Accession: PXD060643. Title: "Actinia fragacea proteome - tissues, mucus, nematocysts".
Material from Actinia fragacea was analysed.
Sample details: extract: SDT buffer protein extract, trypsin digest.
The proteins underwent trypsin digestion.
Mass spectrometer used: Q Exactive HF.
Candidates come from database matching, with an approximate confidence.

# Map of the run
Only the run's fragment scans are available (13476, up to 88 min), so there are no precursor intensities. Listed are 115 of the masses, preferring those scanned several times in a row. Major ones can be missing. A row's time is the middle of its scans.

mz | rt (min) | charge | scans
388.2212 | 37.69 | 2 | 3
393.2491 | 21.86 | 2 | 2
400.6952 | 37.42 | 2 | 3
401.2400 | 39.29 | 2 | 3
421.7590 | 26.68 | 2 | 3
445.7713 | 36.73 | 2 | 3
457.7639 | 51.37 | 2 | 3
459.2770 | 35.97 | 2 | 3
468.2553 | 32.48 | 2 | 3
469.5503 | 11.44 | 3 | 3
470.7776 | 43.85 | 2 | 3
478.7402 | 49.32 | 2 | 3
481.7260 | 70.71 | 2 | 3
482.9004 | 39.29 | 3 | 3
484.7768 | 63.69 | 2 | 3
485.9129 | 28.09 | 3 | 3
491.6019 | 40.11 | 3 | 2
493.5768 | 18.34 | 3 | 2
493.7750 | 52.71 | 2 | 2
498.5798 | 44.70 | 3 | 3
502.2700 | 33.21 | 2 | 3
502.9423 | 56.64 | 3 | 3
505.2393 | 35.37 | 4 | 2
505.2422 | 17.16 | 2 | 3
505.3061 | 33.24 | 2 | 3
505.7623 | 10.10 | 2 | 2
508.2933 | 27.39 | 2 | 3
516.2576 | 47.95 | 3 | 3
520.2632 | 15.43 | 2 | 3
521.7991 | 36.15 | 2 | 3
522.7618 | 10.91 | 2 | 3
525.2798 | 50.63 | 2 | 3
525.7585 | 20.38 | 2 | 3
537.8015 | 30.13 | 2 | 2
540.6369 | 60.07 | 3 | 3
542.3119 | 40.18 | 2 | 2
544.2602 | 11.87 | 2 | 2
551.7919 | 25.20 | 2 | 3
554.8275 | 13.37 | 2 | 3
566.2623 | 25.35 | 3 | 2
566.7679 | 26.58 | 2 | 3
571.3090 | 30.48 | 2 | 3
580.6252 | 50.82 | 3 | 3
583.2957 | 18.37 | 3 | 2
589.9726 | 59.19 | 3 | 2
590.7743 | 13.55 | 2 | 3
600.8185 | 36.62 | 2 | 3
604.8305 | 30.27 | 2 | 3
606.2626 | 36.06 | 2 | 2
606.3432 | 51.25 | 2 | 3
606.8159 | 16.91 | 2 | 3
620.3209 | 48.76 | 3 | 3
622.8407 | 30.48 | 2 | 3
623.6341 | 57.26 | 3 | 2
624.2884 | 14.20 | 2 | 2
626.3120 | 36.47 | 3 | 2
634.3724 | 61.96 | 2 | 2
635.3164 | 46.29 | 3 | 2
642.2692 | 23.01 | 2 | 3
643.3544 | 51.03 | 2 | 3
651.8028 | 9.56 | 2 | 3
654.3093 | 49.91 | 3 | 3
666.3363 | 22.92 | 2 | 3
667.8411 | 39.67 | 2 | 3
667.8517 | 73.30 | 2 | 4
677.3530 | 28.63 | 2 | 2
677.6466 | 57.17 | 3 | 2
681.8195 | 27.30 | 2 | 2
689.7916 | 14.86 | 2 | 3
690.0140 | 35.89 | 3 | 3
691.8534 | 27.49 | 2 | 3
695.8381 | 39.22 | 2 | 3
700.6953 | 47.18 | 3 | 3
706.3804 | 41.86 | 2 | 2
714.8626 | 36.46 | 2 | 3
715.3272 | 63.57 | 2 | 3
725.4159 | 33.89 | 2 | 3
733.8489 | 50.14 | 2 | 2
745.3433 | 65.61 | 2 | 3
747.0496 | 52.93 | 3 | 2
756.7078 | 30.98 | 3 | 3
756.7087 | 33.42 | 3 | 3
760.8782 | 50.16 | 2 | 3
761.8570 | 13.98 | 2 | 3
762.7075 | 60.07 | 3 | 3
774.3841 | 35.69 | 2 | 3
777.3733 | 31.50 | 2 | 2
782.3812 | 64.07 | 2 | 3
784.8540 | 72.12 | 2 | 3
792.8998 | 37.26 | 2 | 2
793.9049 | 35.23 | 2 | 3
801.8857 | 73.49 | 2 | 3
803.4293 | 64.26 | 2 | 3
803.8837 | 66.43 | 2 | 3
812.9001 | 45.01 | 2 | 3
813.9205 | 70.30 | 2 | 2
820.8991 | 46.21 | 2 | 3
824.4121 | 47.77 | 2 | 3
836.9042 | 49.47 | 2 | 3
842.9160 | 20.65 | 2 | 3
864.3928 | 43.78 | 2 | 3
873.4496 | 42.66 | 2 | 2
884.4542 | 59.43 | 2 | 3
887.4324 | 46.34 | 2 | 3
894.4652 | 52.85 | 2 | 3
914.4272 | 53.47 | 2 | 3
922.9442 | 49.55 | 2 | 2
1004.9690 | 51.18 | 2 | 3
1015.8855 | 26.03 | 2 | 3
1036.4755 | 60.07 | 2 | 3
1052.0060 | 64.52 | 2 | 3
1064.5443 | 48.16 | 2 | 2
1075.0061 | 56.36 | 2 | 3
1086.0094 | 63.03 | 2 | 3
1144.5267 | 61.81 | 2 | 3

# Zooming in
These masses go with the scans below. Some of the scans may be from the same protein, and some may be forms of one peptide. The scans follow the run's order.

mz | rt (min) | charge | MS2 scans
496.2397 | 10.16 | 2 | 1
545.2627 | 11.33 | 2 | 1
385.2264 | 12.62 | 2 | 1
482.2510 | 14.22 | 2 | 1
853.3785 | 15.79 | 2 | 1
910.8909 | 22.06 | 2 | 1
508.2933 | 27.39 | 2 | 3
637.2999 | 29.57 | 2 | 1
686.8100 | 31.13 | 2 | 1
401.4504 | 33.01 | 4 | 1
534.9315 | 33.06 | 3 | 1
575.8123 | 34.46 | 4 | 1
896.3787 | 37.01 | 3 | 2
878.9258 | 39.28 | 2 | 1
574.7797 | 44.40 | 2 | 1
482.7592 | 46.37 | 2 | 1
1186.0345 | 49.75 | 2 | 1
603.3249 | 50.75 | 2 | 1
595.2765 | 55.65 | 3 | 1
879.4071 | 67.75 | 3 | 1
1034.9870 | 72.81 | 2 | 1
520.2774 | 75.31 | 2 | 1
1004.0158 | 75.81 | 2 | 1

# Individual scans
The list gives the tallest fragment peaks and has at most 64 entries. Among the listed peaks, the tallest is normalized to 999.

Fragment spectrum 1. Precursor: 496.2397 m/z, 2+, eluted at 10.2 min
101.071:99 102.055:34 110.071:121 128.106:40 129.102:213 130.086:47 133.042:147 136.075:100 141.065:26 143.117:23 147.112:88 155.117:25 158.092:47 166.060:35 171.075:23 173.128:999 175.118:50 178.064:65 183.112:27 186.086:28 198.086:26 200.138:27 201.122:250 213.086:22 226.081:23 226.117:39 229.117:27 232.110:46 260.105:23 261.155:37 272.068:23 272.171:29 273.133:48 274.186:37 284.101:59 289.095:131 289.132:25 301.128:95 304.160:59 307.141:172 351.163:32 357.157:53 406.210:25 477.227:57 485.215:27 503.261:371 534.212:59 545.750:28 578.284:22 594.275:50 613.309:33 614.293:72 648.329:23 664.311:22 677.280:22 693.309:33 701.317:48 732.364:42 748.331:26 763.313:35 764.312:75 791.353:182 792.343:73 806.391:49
Ranked matches: {"TVC[Carbamidomethyl]QPVC[Carbamidomethyl]K": "almost certain"}
What each peak is: 101.071 Q immonium | 129.102 y1-H2O | 130.086 y1-NH3 | 133.042 C(cam) immonium | 147.112 y1 | 173.128 a2 | 183.112 b2-H2O | 201.122 b2 | 226.117 internal QP | 232.110 internal VC[Carbamidomethyl]-CO | 260.105 internal VC[Carbamidomethyl] | 289.095 internal C[Carbamidomethyl]Q | 289.132 y2-H2O | 307.141 y2 | 357.157 internal PVC[Carbamidomethyl] | 406.210 y3 | 485.215 internal VC[Carbamidomethyl]QP | 503.261 y4 | 614.293 y5-NH3 | 791.353 y6

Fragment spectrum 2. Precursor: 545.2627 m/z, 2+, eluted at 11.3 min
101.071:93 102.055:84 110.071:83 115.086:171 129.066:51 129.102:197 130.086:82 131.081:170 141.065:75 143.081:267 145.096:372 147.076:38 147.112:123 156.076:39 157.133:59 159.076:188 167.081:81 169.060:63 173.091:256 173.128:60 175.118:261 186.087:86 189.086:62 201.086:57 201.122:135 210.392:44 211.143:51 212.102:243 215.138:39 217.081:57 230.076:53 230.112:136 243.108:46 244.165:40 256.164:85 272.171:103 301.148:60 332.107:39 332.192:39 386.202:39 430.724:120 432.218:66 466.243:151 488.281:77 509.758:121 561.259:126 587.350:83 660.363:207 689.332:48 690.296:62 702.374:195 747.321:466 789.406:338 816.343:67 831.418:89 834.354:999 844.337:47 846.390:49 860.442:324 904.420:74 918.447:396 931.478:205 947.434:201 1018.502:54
Ranked matches: {"AALSGEEQER": "almost certain"}
What each peak is: 101.071 Q immonium | 102.055 E immonium | 115.086 a2 | 143.081 b2 | 175.118 y1 | 256.164 b3 | 432.218 y3 | 561.259 y4 | 690.296 y5 | 747.321 y6 | 816.343 y7-H2O | 834.354 y7 | 947.434 y8
Another precursor seems to contribute: ASAAEDELKR, charge 2, m/z 545.28; its peaks: 159.076 b2 | 230.112 b3 | 301.148 b4 | 660.363 y5 | 789.406 y6 | 860.442 y7 | 931.478 y8

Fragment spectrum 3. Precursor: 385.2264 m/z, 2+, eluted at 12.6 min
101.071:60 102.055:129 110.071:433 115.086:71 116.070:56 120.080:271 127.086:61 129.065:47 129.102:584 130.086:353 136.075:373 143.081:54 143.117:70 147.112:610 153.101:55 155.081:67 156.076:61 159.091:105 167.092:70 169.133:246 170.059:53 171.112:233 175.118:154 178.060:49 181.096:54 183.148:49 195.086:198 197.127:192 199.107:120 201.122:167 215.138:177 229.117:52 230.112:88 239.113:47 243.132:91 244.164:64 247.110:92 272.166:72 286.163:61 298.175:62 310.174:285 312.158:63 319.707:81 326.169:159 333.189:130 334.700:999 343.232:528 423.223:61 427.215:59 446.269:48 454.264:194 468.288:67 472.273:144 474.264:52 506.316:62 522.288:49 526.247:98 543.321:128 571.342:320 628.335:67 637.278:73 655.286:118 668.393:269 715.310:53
Ranked matches: {"TPVEPVK": "almost certain"}
What each peak is: 102.055 E immonium | 129.102 y1-H2O | 130.086 y1-NH3 | 147.112 y1 | 171.112 a2 | 181.096 b2-H2O | 199.107 b2 | 298.175 b3 | 326.169 internal PVE | 334.700 y6++ | 343.232 y3 | 423.223 internal PVEP | 427.215 b4 | 454.264 y4-H2O | 472.273 y4 | 522.288 internal PVEPV | 571.342 y5 | 668.393 y6

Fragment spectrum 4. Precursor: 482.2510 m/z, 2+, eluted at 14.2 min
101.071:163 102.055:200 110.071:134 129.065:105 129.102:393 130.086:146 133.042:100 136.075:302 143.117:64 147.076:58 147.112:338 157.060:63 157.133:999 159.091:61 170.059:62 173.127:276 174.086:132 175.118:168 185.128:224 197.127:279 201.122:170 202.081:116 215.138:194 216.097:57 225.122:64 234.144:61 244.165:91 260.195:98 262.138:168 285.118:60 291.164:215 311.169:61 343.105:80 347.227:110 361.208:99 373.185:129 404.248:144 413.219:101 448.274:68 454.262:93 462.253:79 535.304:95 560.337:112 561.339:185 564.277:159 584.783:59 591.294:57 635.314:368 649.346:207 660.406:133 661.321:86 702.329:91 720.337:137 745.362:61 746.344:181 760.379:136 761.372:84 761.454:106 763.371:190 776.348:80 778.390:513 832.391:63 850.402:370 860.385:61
Ranked matches: {"LSQAC[Carbamidomethyl]LGSK": "almost certain"}
What each peak is: 101.071 Q immonium | 129.102 y1-H2O | 130.086 y1-NH3 | 133.042 C(cam) immonium | 147.112 y1 | 173.127 a2 | 201.122 b2 | 234.144 y2 | 291.164 y3 | 311.169 b3-H2O | 373.185 y7-H2O++ | 404.248 y4 | 564.277 y5 | 635.314 y6 | 745.362 y7-H2O | 746.344 y7-NH3 | 763.371 y7 | 832.391 y8-H2O | 850.402 y8

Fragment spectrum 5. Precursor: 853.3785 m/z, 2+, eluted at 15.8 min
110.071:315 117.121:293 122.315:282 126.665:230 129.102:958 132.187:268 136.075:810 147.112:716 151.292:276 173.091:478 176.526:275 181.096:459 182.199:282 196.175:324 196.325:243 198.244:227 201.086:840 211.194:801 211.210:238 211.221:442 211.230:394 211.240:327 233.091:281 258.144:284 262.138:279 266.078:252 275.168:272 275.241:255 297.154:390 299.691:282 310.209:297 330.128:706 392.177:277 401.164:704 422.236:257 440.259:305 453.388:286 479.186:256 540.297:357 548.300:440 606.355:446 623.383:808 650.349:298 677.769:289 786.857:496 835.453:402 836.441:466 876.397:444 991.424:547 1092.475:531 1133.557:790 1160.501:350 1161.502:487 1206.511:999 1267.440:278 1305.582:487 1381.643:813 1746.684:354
Ranked matches: {"AEEAVNTDAGESADAQK": "almost certain"}
What each peak is: 129.102 y1-H2O | 147.112 y1 | 173.091 a2 | 201.086 b2 | 258.144 y2-NH3 | 275.168 y2 | 330.128 b3 | 401.164 b4 | 876.397 y9 | 991.424 y10 | 1092.475 y11 | 1206.511 y12 | 1305.582 y13

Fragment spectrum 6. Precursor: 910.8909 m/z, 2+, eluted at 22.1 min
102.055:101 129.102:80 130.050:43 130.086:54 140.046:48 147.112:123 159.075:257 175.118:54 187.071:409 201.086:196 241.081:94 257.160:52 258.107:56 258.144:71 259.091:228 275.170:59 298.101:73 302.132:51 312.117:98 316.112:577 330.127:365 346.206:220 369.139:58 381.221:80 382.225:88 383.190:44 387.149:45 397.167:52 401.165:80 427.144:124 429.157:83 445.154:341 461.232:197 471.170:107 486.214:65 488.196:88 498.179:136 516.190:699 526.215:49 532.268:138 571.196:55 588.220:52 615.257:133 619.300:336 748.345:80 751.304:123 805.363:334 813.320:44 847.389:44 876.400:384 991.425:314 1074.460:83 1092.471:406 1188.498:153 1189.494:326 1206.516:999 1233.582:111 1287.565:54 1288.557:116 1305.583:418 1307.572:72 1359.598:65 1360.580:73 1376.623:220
Compared with scan 5, the neutral mass is about 115.02 Da heavier. Shared peaks include that scan's y1, y2, y9, y10, y11, y12 and y13. Moved by the same mass: that scan's b2 to 316.112 (b3 here), b3 to 445.154 (b4 here), b4 to 516.190 (b5 here).
Ranked matches: {"DAEEAVNTDAGESADAQK": "almost certain"}
What each peak is: 102.055 E immonium | 129.102 y1-H2O | 130.086 y1-NH3 | 147.112 y1 | 159.075 a2 | 187.071 b2 | 201.086 internal AE | 241.081 internal EE-H2O | 257.160 y2-H2O | 258.107 internal AGE | 258.144 y2-NH3 | 259.091 internal EE | 275.170 y2 | 298.101 b3-H2O | 312.117 internal AEE-H2O | 316.112 b3 | 330.127 internal AEE | 346.206 y3 | 401.165 internal AEEA | 427.144 b4-H2O | 445.154 b4 | 461.232 y4 | 488.196 a5 | 498.179 b5-H2O | 516.190 b5 | 532.268 y5 | 615.257 b6 | 619.300 y6 | 748.345 y7 | 805.363 y8 | 813.320 b8-NH3 | 876.400 y9 | 991.425 y10 | 1074.460 y11-H2O | 1092.471 y11 | 1188.498 y12-H2O | 1189.494 y12-NH3 | 1206.516 y12 | 1287.565 y13-H2O | 1288.557 y13-NH3 | 1305.583 y13 | 1359.598 y14-NH3 | 1376.623 y14

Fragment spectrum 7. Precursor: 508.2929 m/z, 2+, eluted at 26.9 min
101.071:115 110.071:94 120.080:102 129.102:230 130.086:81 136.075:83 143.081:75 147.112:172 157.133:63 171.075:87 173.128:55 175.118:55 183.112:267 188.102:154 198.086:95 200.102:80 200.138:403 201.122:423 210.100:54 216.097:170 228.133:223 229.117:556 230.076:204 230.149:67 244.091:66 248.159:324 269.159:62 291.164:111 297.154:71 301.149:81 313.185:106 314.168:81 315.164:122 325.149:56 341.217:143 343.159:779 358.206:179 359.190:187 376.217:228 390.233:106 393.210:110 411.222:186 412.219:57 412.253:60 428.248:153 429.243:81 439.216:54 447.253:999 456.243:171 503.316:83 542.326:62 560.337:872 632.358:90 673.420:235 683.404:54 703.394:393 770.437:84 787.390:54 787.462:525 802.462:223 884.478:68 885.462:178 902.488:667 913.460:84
Ranked matches: {"IDNLIAQTK": "almost certain"}
What each peak is: 101.071 Q immonium | 129.102 y1-H2O | 130.086 y1-NH3 | 147.112 y1 | 200.102 internal AQ | 200.138 internal NL-CO | 201.122 a2 | 228.133 internal NL | 229.117 b2 | 230.076 internal DN | 230.149 y2-H2O | 248.159 y2 | 301.149 internal AQT | 313.185 internal IAQ | 315.164 a3 | 325.149 b3-H2O | 341.217 internal NLI | 343.159 b3 | 358.206 y3-H2O | 359.190 y3-NH3 | 376.217 y3 | 412.253 internal NLIA | 428.248 a4 | 429.243 y4-H2O | 439.216 b4-NH3 | 447.253 y4 | 456.243 b4 | 542.326 y5-H2O | 560.337 y5 | 673.420 y6 | 770.437 y7-NH3 | 787.462 y7 | 884.478 y8-H2O | 885.462 y8-NH3 | 902.488 y8

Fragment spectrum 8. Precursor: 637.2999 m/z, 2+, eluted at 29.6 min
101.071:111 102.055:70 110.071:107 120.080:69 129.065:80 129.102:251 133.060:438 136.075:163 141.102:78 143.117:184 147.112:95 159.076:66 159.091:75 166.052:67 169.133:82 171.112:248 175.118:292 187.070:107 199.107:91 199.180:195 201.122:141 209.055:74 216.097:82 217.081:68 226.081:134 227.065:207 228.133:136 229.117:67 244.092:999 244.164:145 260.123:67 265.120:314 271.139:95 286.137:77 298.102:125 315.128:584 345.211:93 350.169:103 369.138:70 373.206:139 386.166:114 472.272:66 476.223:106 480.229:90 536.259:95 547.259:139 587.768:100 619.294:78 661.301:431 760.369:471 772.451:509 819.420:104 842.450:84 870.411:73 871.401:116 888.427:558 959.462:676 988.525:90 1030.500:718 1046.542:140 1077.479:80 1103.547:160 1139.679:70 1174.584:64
Ranked matches: {"DQAAQVNAWDR": "almost certain"}
What each peak is: 101.071 Q immonium | 159.091 W immonium | 175.118 y1 | 216.097 a2 | 226.081 b2-H2O | 227.065 b2-NH3 | 228.133 internal QV | 244.092 b2 | 271.139 internal QAA | 298.102 b3-NH3 | 315.128 b3 | 369.138 b4-NH3 | 386.166 b4 | 476.223 y3 | 547.259 y4 | 661.301 y5 | 760.369 y6 | 870.411 y7-H2O | 871.401 y7-NH3 | 888.427 y7 | 959.462 y8 | 1030.500 y9

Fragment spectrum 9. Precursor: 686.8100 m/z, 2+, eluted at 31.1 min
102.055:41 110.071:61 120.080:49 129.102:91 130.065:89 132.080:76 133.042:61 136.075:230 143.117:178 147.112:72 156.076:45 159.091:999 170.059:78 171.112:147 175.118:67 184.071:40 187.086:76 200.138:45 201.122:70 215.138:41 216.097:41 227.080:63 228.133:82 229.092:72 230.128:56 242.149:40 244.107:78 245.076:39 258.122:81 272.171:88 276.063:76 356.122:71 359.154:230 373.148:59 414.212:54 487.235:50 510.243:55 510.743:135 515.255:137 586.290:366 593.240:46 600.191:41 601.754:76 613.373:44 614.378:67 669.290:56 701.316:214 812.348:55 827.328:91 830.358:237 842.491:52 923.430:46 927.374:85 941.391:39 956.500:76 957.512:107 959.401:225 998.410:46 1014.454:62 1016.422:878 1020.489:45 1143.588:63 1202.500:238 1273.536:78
Ranked matches: no confident match

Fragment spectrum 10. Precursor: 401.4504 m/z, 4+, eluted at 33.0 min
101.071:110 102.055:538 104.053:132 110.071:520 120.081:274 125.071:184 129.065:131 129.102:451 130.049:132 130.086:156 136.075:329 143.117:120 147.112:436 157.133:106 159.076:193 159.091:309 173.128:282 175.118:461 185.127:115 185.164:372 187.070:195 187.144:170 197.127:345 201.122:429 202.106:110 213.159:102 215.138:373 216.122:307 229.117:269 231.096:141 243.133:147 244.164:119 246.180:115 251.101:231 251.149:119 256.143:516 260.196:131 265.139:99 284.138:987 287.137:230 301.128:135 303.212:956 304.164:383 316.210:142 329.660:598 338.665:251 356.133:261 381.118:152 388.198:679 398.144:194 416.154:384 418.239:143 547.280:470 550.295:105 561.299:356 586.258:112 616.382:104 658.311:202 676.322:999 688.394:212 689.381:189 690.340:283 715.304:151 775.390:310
Ranked matches: {"DYHIGELVEEDKR": "almost certain"}
What each peak is: 102.055 E immonium | 110.071 H immonium | 136.075 Y immonium | 175.118 y1 | 251.101 a2 | 265.139 y4-H2O++ | 303.212 y2 | 329.660 y5-H2O++ | 338.665 y5++ | 388.198 y6++ | 398.144 b3-H2O | 416.154 b3 | 418.239 y3 | 547.280 y4 | 586.258 b5 | 658.311 y5-H2O | 676.322 y5 | 715.304 b6 | 775.390 y6

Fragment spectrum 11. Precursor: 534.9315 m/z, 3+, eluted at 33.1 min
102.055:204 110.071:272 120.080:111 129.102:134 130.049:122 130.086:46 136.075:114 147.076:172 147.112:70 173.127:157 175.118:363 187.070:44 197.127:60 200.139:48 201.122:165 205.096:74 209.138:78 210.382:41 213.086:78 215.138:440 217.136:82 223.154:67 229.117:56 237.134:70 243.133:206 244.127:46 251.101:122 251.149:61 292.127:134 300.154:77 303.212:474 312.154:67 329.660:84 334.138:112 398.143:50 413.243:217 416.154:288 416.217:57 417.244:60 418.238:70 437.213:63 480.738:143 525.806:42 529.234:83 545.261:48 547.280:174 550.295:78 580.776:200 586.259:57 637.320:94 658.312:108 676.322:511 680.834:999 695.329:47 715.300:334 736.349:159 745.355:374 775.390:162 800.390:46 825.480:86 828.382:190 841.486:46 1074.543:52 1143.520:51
The same neutral mass as scan 10, at another charge and at about the same time. Recurring here: scan 10's b5, b6, y1, y2, y3, y4, y5 and y6.
Ranked matches: {"DYHIGELVEEDKR": "almost certain"}
What each peak is: 102.055 E immonium | 110.071 H immonium | 136.075 Y immonium | 175.118 y1 | 251.101 a2 | 300.154 internal IGE | 303.212 y2 | 329.660 y5-H2O++ | 398.143 b3-H2O | 416.154 b3 | 418.238 y3 | 437.213 internal HIGE | 529.234 b4 | 547.280 y4 | 586.259 b5 | 658.312 y5-H2O | 676.322 y5 | 715.300 b6 | 775.390 y6 | 800.390 a7 | 828.382 b7 | 1074.543 y9

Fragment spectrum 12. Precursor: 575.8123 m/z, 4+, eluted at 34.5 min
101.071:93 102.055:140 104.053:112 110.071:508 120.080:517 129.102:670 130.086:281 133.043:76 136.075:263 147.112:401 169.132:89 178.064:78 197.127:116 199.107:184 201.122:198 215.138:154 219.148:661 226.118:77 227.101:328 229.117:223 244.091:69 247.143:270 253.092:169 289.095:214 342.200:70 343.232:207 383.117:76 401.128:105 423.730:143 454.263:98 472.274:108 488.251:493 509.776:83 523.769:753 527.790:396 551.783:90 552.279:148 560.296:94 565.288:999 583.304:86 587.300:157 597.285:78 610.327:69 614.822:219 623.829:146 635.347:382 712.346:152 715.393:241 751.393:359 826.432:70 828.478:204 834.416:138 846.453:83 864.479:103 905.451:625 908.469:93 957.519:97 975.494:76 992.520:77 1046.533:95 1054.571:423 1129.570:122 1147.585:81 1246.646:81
Ranked matches: {"HDLRPGAVEATVPEIKDEPVK": "almost certain"}
What each peak is: 102.055 E immonium | 110.071 H immonium | 129.102 y1-H2O | 130.086 y1-NH3 | 147.112 y1 | 169.132 internal VP-CO | 197.127 internal VP | 199.107 internal PE-CO | 201.122 internal TV | 226.118 internal PGA | 227.101 internal PE | 229.117 internal DL | 253.092 b2 | 343.232 y3 | 423.730 b8++ | 454.263 y4-H2O | 472.274 y4 | 488.251 b9++ | 523.769 b10++ | 527.790 y9++ | 565.288 b11-H2O++ | 583.304 internal PEIKD | 587.300 y5 | 614.822 b12-H2O++ | 623.829 b12++ | 712.346 internal PEIKDE | 715.393 y6 | 828.478 y7 | 846.453 b8 | 957.519 y8 | 975.494 b9 | 1046.533 b10 | 1054.571 y9 | 1129.570 b11-H2O | 1147.585 b11 | 1246.646 b12

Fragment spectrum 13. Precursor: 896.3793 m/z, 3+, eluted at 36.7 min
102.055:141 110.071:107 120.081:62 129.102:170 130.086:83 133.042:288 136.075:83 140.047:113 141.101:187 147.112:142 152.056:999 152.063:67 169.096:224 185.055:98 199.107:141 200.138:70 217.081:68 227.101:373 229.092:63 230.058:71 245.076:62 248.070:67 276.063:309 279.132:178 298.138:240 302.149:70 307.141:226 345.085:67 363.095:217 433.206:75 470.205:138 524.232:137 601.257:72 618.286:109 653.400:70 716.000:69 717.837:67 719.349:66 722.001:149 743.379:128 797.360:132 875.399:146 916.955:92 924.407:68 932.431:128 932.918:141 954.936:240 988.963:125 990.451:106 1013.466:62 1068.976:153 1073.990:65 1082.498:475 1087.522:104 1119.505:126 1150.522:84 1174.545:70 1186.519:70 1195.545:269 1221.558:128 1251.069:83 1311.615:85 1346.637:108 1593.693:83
Ranked matches: {"C[Carbamidomethyl]DSSTC[Carbamidomethyl]INGVC[Carbamidomethyl]SPVHNTNTLYC[Carbamidomethyl]K": "almost certain"}
What each peak is: 110.071 H immonium | 129.102 y1-H2O | 130.086 y1-NH3 | 133.042 a1 | 136.075 Y immonium | 147.112 y1 | 248.070 a2 | 276.063 b2 | 307.141 y2 | 345.085 b3-H2O | 363.095 b3 | 470.205 y3 | 797.360 y13++ | 875.399 y15++ | 932.431 y16++ | 988.963 y17++ | 1013.466 y8 | 1068.976 y18++ | 1119.505 y19++ | 1150.522 y9 | 1346.637 y11 | 1593.693 y13

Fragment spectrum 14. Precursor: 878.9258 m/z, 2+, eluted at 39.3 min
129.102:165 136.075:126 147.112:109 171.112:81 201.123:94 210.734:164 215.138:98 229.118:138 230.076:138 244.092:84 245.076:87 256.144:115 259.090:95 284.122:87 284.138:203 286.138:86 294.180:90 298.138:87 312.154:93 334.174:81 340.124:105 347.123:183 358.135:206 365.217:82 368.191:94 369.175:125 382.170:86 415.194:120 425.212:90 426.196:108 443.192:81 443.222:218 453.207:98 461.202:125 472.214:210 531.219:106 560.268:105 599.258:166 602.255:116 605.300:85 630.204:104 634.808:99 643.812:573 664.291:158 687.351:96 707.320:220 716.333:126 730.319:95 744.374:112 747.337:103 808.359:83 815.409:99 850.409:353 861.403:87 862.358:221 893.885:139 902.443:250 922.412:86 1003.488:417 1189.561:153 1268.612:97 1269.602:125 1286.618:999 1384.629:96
Ranked matches: {"GLDGGAPWTSAGHANAFK": "almost certain"}
What each peak is: 129.102 y1-H2O | 147.112 y1 | 171.112 b2 | 201.123 internal LD-CO | 229.118 internal LD | 230.076 internal DGG | 256.144 internal PW-CO | 284.138 internal PW | 286.138 b3 | 294.180 y2 | 365.217 y3 | 382.170 b5-H2O | 453.207 b6-H2O | 472.214 internal PWTS | 634.808 y12-H2O++ | 643.812 y12++ | 687.351 y6 | 744.374 y7 | 815.409 y8 | 850.409 y17++ | 902.443 y9 | 1003.488 y10 | 1189.561 y11 | 1268.612 y12-H2O | 1269.602 y12-NH3 | 1286.618 y12

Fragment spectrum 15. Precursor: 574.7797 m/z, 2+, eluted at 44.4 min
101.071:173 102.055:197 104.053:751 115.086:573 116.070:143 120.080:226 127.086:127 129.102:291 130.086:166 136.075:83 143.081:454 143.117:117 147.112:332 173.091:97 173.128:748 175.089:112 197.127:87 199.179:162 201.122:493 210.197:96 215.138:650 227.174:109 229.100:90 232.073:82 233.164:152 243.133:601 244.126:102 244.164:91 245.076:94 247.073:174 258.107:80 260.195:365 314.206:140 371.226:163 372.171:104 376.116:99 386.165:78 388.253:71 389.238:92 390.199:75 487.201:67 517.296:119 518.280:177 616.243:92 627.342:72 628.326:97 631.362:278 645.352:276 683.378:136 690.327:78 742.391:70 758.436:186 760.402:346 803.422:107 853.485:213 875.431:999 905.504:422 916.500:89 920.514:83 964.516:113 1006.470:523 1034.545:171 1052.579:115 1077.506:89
Ranked matches: {"AAMDELEELK": "almost certain"}
What each peak is: 102.055 E immonium | 104.053 M immonium | 115.086 a2 | 129.102 y1-H2O | 130.086 y1-NH3 | 143.081 b2 | 147.112 y1 | 260.195 y2 | 371.226 y3-H2O | 376.116 internal MDE | 389.238 y3 | 487.201 internal DELE | 518.280 y4 | 631.362 y5 | 742.391 y6-H2O | 760.402 y6 | 875.431 y7 | 1006.470 y8 | 1077.506 y9

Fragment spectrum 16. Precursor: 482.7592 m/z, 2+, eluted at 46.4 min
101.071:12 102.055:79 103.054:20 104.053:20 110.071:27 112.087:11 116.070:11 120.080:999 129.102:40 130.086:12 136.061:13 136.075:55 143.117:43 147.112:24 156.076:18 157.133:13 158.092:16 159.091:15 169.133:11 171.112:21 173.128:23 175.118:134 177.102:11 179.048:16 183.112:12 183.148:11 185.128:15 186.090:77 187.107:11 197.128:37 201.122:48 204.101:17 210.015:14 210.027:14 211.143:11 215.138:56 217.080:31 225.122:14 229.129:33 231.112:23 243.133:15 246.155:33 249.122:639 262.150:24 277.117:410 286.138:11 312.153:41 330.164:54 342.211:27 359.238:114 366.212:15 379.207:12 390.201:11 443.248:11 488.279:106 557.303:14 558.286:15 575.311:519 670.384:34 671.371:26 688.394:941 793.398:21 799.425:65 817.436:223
Ranked matches: {"FELSELAR": "almost certain"}
What each peak is: 102.055 E immonium | 112.087 R-NH3 immonium | 120.080 F immonium | 157.133 internal LA-CO | 158.092 y1-NH3 | 173.128 internal LS-CO | 175.118 y1 | 183.112 internal LS-H2O | 185.128 internal LA | 201.122 internal LS | 215.138 internal EL-CO | 217.080 internal SE | 225.122 internal EL-H2O | 229.129 y2-NH3 | 243.133 internal EL | 246.155 y2 | 249.122 a2 | 277.117 b2 | 312.153 internal ELS-H2O | 330.164 internal ELS | 342.211 y3-NH3 | 359.238 y3 | 390.201 b3 | 443.248 internal LSEL | 488.279 y4 | 557.303 y5-H2O | 558.286 y5-NH3 | 575.311 y5 | 670.384 y6-H2O | 671.371 y6-NH3 | 688.394 y6 | 799.425 y7-H2O | 817.436 y7

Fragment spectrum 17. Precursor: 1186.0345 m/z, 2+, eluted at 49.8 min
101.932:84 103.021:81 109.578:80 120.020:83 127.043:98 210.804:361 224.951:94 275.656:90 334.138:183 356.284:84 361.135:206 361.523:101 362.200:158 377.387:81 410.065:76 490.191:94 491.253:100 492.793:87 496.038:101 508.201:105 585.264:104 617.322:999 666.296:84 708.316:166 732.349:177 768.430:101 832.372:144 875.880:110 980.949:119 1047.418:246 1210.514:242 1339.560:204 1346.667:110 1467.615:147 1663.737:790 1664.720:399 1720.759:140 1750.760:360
Ranked matches: {"SSGEFLSPVQEGEEYDPSANTK": "highly likely"}
What each peak is: 334.138 internal GEF | 361.135 b4 | 362.200 y3 | 490.191 b5-H2O | 508.201 b5 | 617.322 y6 | 708.316 b7 | 732.349 y7 | 832.372 y15++ | 875.880 y16++ | 1210.514 y11 | 1339.560 y12 | 1467.615 y13 | 1663.737 y15 | 1750.760 y16

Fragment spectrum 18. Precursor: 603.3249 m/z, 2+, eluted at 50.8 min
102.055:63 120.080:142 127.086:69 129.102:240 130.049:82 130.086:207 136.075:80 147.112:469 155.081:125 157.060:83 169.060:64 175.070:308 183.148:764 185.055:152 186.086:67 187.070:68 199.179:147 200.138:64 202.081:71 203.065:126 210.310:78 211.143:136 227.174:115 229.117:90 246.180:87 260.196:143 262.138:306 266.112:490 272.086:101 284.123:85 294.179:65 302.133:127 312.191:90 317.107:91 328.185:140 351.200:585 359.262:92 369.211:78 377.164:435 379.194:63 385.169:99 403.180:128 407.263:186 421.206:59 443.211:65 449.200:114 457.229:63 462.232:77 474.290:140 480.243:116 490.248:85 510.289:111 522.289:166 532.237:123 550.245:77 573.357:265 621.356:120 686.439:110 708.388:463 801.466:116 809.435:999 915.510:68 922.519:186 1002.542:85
Ranked matches: {"EGPITSVDFIK": "almost certain"}
What each peak is: 102.055 a1 | 120.080 F immonium | 129.102 y1-H2O | 130.086 y1-NH3 | 147.112 y1 | 169.060 b2-H2O | 187.070 b2 | 260.196 y2 | 266.112 b3-H2O | 284.123 b3 | 294.179 internal PIT-H2O | 302.133 internal SVD | 312.191 internal PIT | 369.211 internal GPIT | 379.194 b4-H2O | 403.180 internal TSVD | 407.263 y3 | 449.200 internal SVDF | 480.243 b5-H2O | 510.289 y9++ | 522.289 y4 | 621.356 y5 | 708.388 y6 | 809.435 y7 | 922.519 y8 | 1002.542 y9-NH3

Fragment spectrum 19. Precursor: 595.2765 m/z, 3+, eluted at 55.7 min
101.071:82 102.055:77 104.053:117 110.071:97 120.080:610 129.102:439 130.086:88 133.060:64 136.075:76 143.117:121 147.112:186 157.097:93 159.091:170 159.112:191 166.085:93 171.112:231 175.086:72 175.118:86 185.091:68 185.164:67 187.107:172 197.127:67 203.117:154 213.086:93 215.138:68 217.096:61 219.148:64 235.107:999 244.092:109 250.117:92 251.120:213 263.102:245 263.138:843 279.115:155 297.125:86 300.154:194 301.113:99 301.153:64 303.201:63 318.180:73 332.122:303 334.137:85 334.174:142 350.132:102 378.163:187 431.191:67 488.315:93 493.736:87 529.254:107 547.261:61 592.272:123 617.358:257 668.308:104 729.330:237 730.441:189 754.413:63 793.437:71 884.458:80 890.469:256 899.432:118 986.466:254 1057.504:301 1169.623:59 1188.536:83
Ranked matches: {"DFSVFMASGIHC[Carbamidomethyl]EGVK": "almost certain"}
What each peak is: 102.055 E immonium | 104.053 M immonium | 110.071 H immonium | 120.080 F immonium | 129.102 y1-H2O | 130.086 y1-NH3 | 143.117 internal GI-CO | 147.112 y1 | 157.097 internal GV | 159.112 internal SV-CO | 171.112 internal GI | 187.107 internal SV | 235.107 a2 | 251.120 internal FM-CO | 263.102 b2 | 279.115 internal FM | 303.201 y3 | 332.122 b3-H2O | 334.174 internal FSV | 350.132 b3 | 431.191 b4-H2O | 493.736 y9++ | 529.254 y10++ | 592.272 y5 | 668.308 y12++ | 729.330 y6 | 899.432 y8 | 986.466 y9 | 1057.504 y10 | 1188.536 y11

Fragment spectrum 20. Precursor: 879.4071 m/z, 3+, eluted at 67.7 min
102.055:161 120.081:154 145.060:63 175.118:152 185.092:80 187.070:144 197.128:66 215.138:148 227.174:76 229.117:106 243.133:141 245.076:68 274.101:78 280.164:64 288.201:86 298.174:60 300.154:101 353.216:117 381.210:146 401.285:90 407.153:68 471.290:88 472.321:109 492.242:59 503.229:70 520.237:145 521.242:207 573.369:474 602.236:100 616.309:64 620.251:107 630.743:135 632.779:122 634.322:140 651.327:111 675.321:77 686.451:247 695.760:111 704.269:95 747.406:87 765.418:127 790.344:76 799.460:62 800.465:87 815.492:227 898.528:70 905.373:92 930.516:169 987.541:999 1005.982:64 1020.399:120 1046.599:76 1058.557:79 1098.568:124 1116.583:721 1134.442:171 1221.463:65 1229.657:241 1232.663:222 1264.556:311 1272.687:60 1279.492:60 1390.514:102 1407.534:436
Ranked matches: {"LFNHYDDDNSGEIEGDEITALLR": "almost certain"}
What each peak is: 102.055 E immonium | 120.081 F immonium | 145.060 internal SG | 175.118 y1 | 187.070 internal GE | 197.128 internal IT-H2O | 215.138 internal IT | 227.174 internal LL | 243.133 internal EI | 245.076 internal DE | 274.101 internal SGE | 288.201 y2 | 300.154 internal GEI | 401.285 y3 | 472.321 y4 | 573.369 y5 | 602.236 b10-H2O++ | 630.743 b11-H2O++ | 675.321 b5 | 686.451 y6 | 695.760 b12-NH3++ | 704.269 b12++ | 790.344 b6 | 815.492 y7 | 905.373 b7 | 930.516 y8 | 987.541 y9 | 1020.399 b8 | 1098.568 y10-H2O | 1116.583 y10 | 1134.442 b9 | 1221.463 b10 | 1229.657 y11 | 1390.514 b12-NH3 | 1407.534 b12

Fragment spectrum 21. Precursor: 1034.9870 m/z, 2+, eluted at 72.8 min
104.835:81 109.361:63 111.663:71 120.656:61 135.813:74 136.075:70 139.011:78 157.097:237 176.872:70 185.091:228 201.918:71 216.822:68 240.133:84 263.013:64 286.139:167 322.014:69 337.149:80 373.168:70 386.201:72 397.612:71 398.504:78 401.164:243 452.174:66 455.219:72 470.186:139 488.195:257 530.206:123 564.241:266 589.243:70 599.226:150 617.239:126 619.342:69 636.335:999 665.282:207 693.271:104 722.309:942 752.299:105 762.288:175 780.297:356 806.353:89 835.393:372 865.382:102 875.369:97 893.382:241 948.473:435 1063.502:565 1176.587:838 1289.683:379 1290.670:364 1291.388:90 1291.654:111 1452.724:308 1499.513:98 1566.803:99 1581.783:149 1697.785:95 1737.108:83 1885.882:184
Ranked matches: {"SPTSDEYILDLLGTC[Carbamidomethyl]EQK": "almost certain"}
What each peak is: 136.075 Y immonium | 157.097 a2 | 185.091 b2 | 286.139 b3 | 373.168 b4 | 386.201 y3-H2O | 401.164 internal PTSD | 470.186 b5-H2O | 488.195 b5 | 530.206 internal PTSDE | 564.241 y4 | 589.243 a6 | 599.226 b6-H2O | 617.239 b6 | 636.335 y11-H2O++ | 665.282 y5 | 693.271 internal PTSDEY | 722.309 y6 | 762.288 b7-H2O | 780.297 b7 | 835.393 y7 | 865.382 a8 | 875.369 b8-H2O | 893.382 b8 | 948.473 y8 | 1063.502 y9 | 1176.587 y10 | 1289.683 y11 | 1452.724 y12 | 1581.783 y13

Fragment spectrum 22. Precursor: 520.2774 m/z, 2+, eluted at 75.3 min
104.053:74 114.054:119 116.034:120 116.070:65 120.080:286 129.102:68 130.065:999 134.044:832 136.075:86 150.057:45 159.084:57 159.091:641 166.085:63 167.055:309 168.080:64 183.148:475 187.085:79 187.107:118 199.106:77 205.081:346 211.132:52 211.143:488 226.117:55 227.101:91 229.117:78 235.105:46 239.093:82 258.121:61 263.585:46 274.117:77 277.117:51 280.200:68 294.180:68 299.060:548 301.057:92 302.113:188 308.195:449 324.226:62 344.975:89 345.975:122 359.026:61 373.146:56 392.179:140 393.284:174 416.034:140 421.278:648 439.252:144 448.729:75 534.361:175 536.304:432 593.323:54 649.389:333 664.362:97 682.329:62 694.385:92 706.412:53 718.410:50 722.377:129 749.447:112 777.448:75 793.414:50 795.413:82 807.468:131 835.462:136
Ranked matches: {"LPPIIDWAD": "almost certain"}
What each peak is: 116.034 y1-H2O | 134.044 y1 | 159.091 W immonium | 183.148 a2 | 205.081 y2 | 211.143 b2 | 229.117 internal ID | 258.121 internal WA | 274.117 internal DW-CO | 280.200 a3 | 302.113 internal DW | 308.195 b3 | 324.226 internal PII | 373.146 y3-H2O | 393.284 a4 | 421.278 b4 | 439.252 internal PIID | 534.361 b5 | 536.304 internal PPIID | 649.389 b6 | 807.468 a7 | 835.462 b7

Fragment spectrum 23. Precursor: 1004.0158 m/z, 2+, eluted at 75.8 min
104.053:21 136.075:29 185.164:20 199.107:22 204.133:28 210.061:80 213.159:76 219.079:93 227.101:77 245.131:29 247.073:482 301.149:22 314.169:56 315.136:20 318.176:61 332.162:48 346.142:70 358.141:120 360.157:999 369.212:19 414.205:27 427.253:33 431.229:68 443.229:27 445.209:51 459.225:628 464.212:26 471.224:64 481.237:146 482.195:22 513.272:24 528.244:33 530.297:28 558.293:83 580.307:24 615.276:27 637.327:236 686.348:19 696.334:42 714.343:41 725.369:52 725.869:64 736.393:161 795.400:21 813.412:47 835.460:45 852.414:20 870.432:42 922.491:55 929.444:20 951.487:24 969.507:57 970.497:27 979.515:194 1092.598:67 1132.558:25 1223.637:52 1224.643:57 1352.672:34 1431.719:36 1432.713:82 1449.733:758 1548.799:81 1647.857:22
Ranked matches: {"DMIVVPEMIGSVVGVYNGK": "almost certain"}
What each peak is: 104.053 M immonium | 136.075 Y immonium | 185.164 internal IV-CO | 199.107 internal PE-CO | 204.133 y2 | 213.159 internal IV | 219.079 a2 | 227.101 internal PE | 245.131 internal MI | 247.073 b2 | 301.149 y3-NH3 | 318.176 y3 | 332.162 a3 | 358.141 internal PEM | 360.157 b3 | 431.229 a4 | 459.225 b4 | 464.212 y4-NH3 | 471.224 internal PEMI | 481.237 y4 | 528.244 internal PEMIG | 530.297 a5 | 558.293 b5 | 580.307 y5 | 615.276 internal PEMIGS | 637.327 y6 | 725.369 y14++ | 725.869 y14++ iso1 | 736.393 y7 | 835.460 y8 | 922.491 y9 | 979.515 y10 | 1092.598 y11 | 1223.637 y12 | 1224.643 y12 iso1 | 1352.672 y13 | 1431.719 y14-H2O | 1432.713 y14-NH3 | 1449.733 y14 | 1548.799 y15 | 1647.857 y16

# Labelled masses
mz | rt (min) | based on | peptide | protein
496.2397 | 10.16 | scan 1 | TVC[Carbamidomethyl]QPVC[Carbamidomethyl]K | Uncharacterized protein LOC116294908 (A0A6P8I0Q2)
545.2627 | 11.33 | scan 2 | AALSGEEQER | Coiled-coil domain-containing protein 151-like (A0A6P8J9D0)
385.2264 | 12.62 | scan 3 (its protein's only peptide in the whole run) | TPVEPVK | Leucine-rich repeat-containing protein 71-like (A0A6P8H3M0) (rests on one peptide)
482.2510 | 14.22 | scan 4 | LSQAC[Carbamidomethyl]LGSK | Nucleoplasmin-like protein ANO39 isoform X1 (A0A6P8HKJ5)
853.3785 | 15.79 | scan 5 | AEEAVNTDAGESADAQK | Coiled-coil domain-containing protein 151-like (A0A6P8J9D0)
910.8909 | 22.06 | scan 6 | DAEEAVNTDAGESADAQK | Coiled-coil domain-containing protein 151-like (A0A6P8J9D0)
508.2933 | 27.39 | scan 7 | IDNLIAQTK | Profilin (A0A6P8HWP0)
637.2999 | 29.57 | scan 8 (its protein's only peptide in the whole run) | DQAAQVNAWDR | Nuclear pore glycoprotein p62-like isoform X1 (A0A6P8I079) (rests on one peptide)
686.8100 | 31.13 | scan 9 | unlabelled | -
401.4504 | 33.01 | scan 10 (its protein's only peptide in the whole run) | DYHIGELVEEDKR | Cytochrome b5 (A0A6P8H6I2) (rests on one peptide)
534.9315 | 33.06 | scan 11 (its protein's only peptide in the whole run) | DYHIGELVEEDKR | Cytochrome b5 (A0A6P8H6I2) (rests on one peptide)
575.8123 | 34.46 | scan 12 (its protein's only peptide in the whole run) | HDLRPGAVEATVPEIKDEPVK | transketolase (A0A6P8IW28) (rests on one peptide)
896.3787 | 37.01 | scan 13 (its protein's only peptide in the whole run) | C[Carbamidomethyl]DSSTC[Carbamidomethyl]INGVC[Carbamidomethyl]SPVHNTNTLYC[Carbamidomethyl]K | Neurogenic locus Notch protein-like (A0A6P8II06) (rests on one peptide)
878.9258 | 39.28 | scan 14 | GLDGGAPWTSAGHANAFK | Profilin (A0A6P8HWP0)
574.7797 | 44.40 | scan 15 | AAMDELEELK | Coiled-coil domain-containing protein 151-like (A0A6P8J9D0)
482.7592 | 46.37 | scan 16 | FELSELAR | Calbindin-32-like isoform X1 (A0A6P8J2P9)
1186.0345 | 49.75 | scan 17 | SSGEFLSPVQEGEEYDPSANTK | Titin-like (A0A6P8ISM0)
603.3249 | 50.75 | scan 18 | EGPITSVDFIK | Calbindin-32-like isoform X1 (A0A6P8J2P9)
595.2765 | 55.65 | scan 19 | DFSVFMASGIHC[Carbamidomethyl]EGVK | Profilin (A0A6P8HWP0)
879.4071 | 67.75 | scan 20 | LFNHYDDDNSGEIEGDEITALLR | Calbindin-32-like isoform X1 (A0A6P8J2P9)
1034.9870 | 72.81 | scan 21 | SPTSDEYILDLLGTC[Carbamidomethyl]EQK | Coiled-coil domain-containing protein 151-like (A0A6P8J9D0)
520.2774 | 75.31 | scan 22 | LPPIIDWAD | Uncharacterized protein LOC116294908 (A0A6P8I0Q2)
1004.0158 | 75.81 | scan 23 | DMIVVPEMIGSVVGVYNGK | 40S ribosomal protein S15 (A0A6P8IK54)

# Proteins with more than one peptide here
- Scans 1 and 22: 2 peptides of Uncharacterized protein LOC116294908 (LOC116294908, A0A6P8I0Q2, Actinia tenebrosa). These scans cover residues 255-262 and 301-309 of its 365 residues.
- Scans 2, 5, 6, 15 and 21: 5 peptides of Coiled-coil domain-containing protein 151-like (LOC116308129, A0A6P8J9D0, Actinia tenebrosa). These scans cover residues 136-153, 205-214, 285-294 and 433-450 of its 546 residues.
- Scans 7, 14 and 19: 3 peptides of Profilin (LOC116295971, A0A6P8HWP0, Actinia tenebrosa). These scans cover residues 7-15, 30-47 and 64-79 of its 140 residues.
- Scans 16, 18 and 20: 3 peptides of Calbindin-32-like isoform X1 (LOC116306424, A0A6P8J2P9, Actinia tenebrosa). These scans cover residues 99-109, 166-173 and 199-221 of its 269 residues.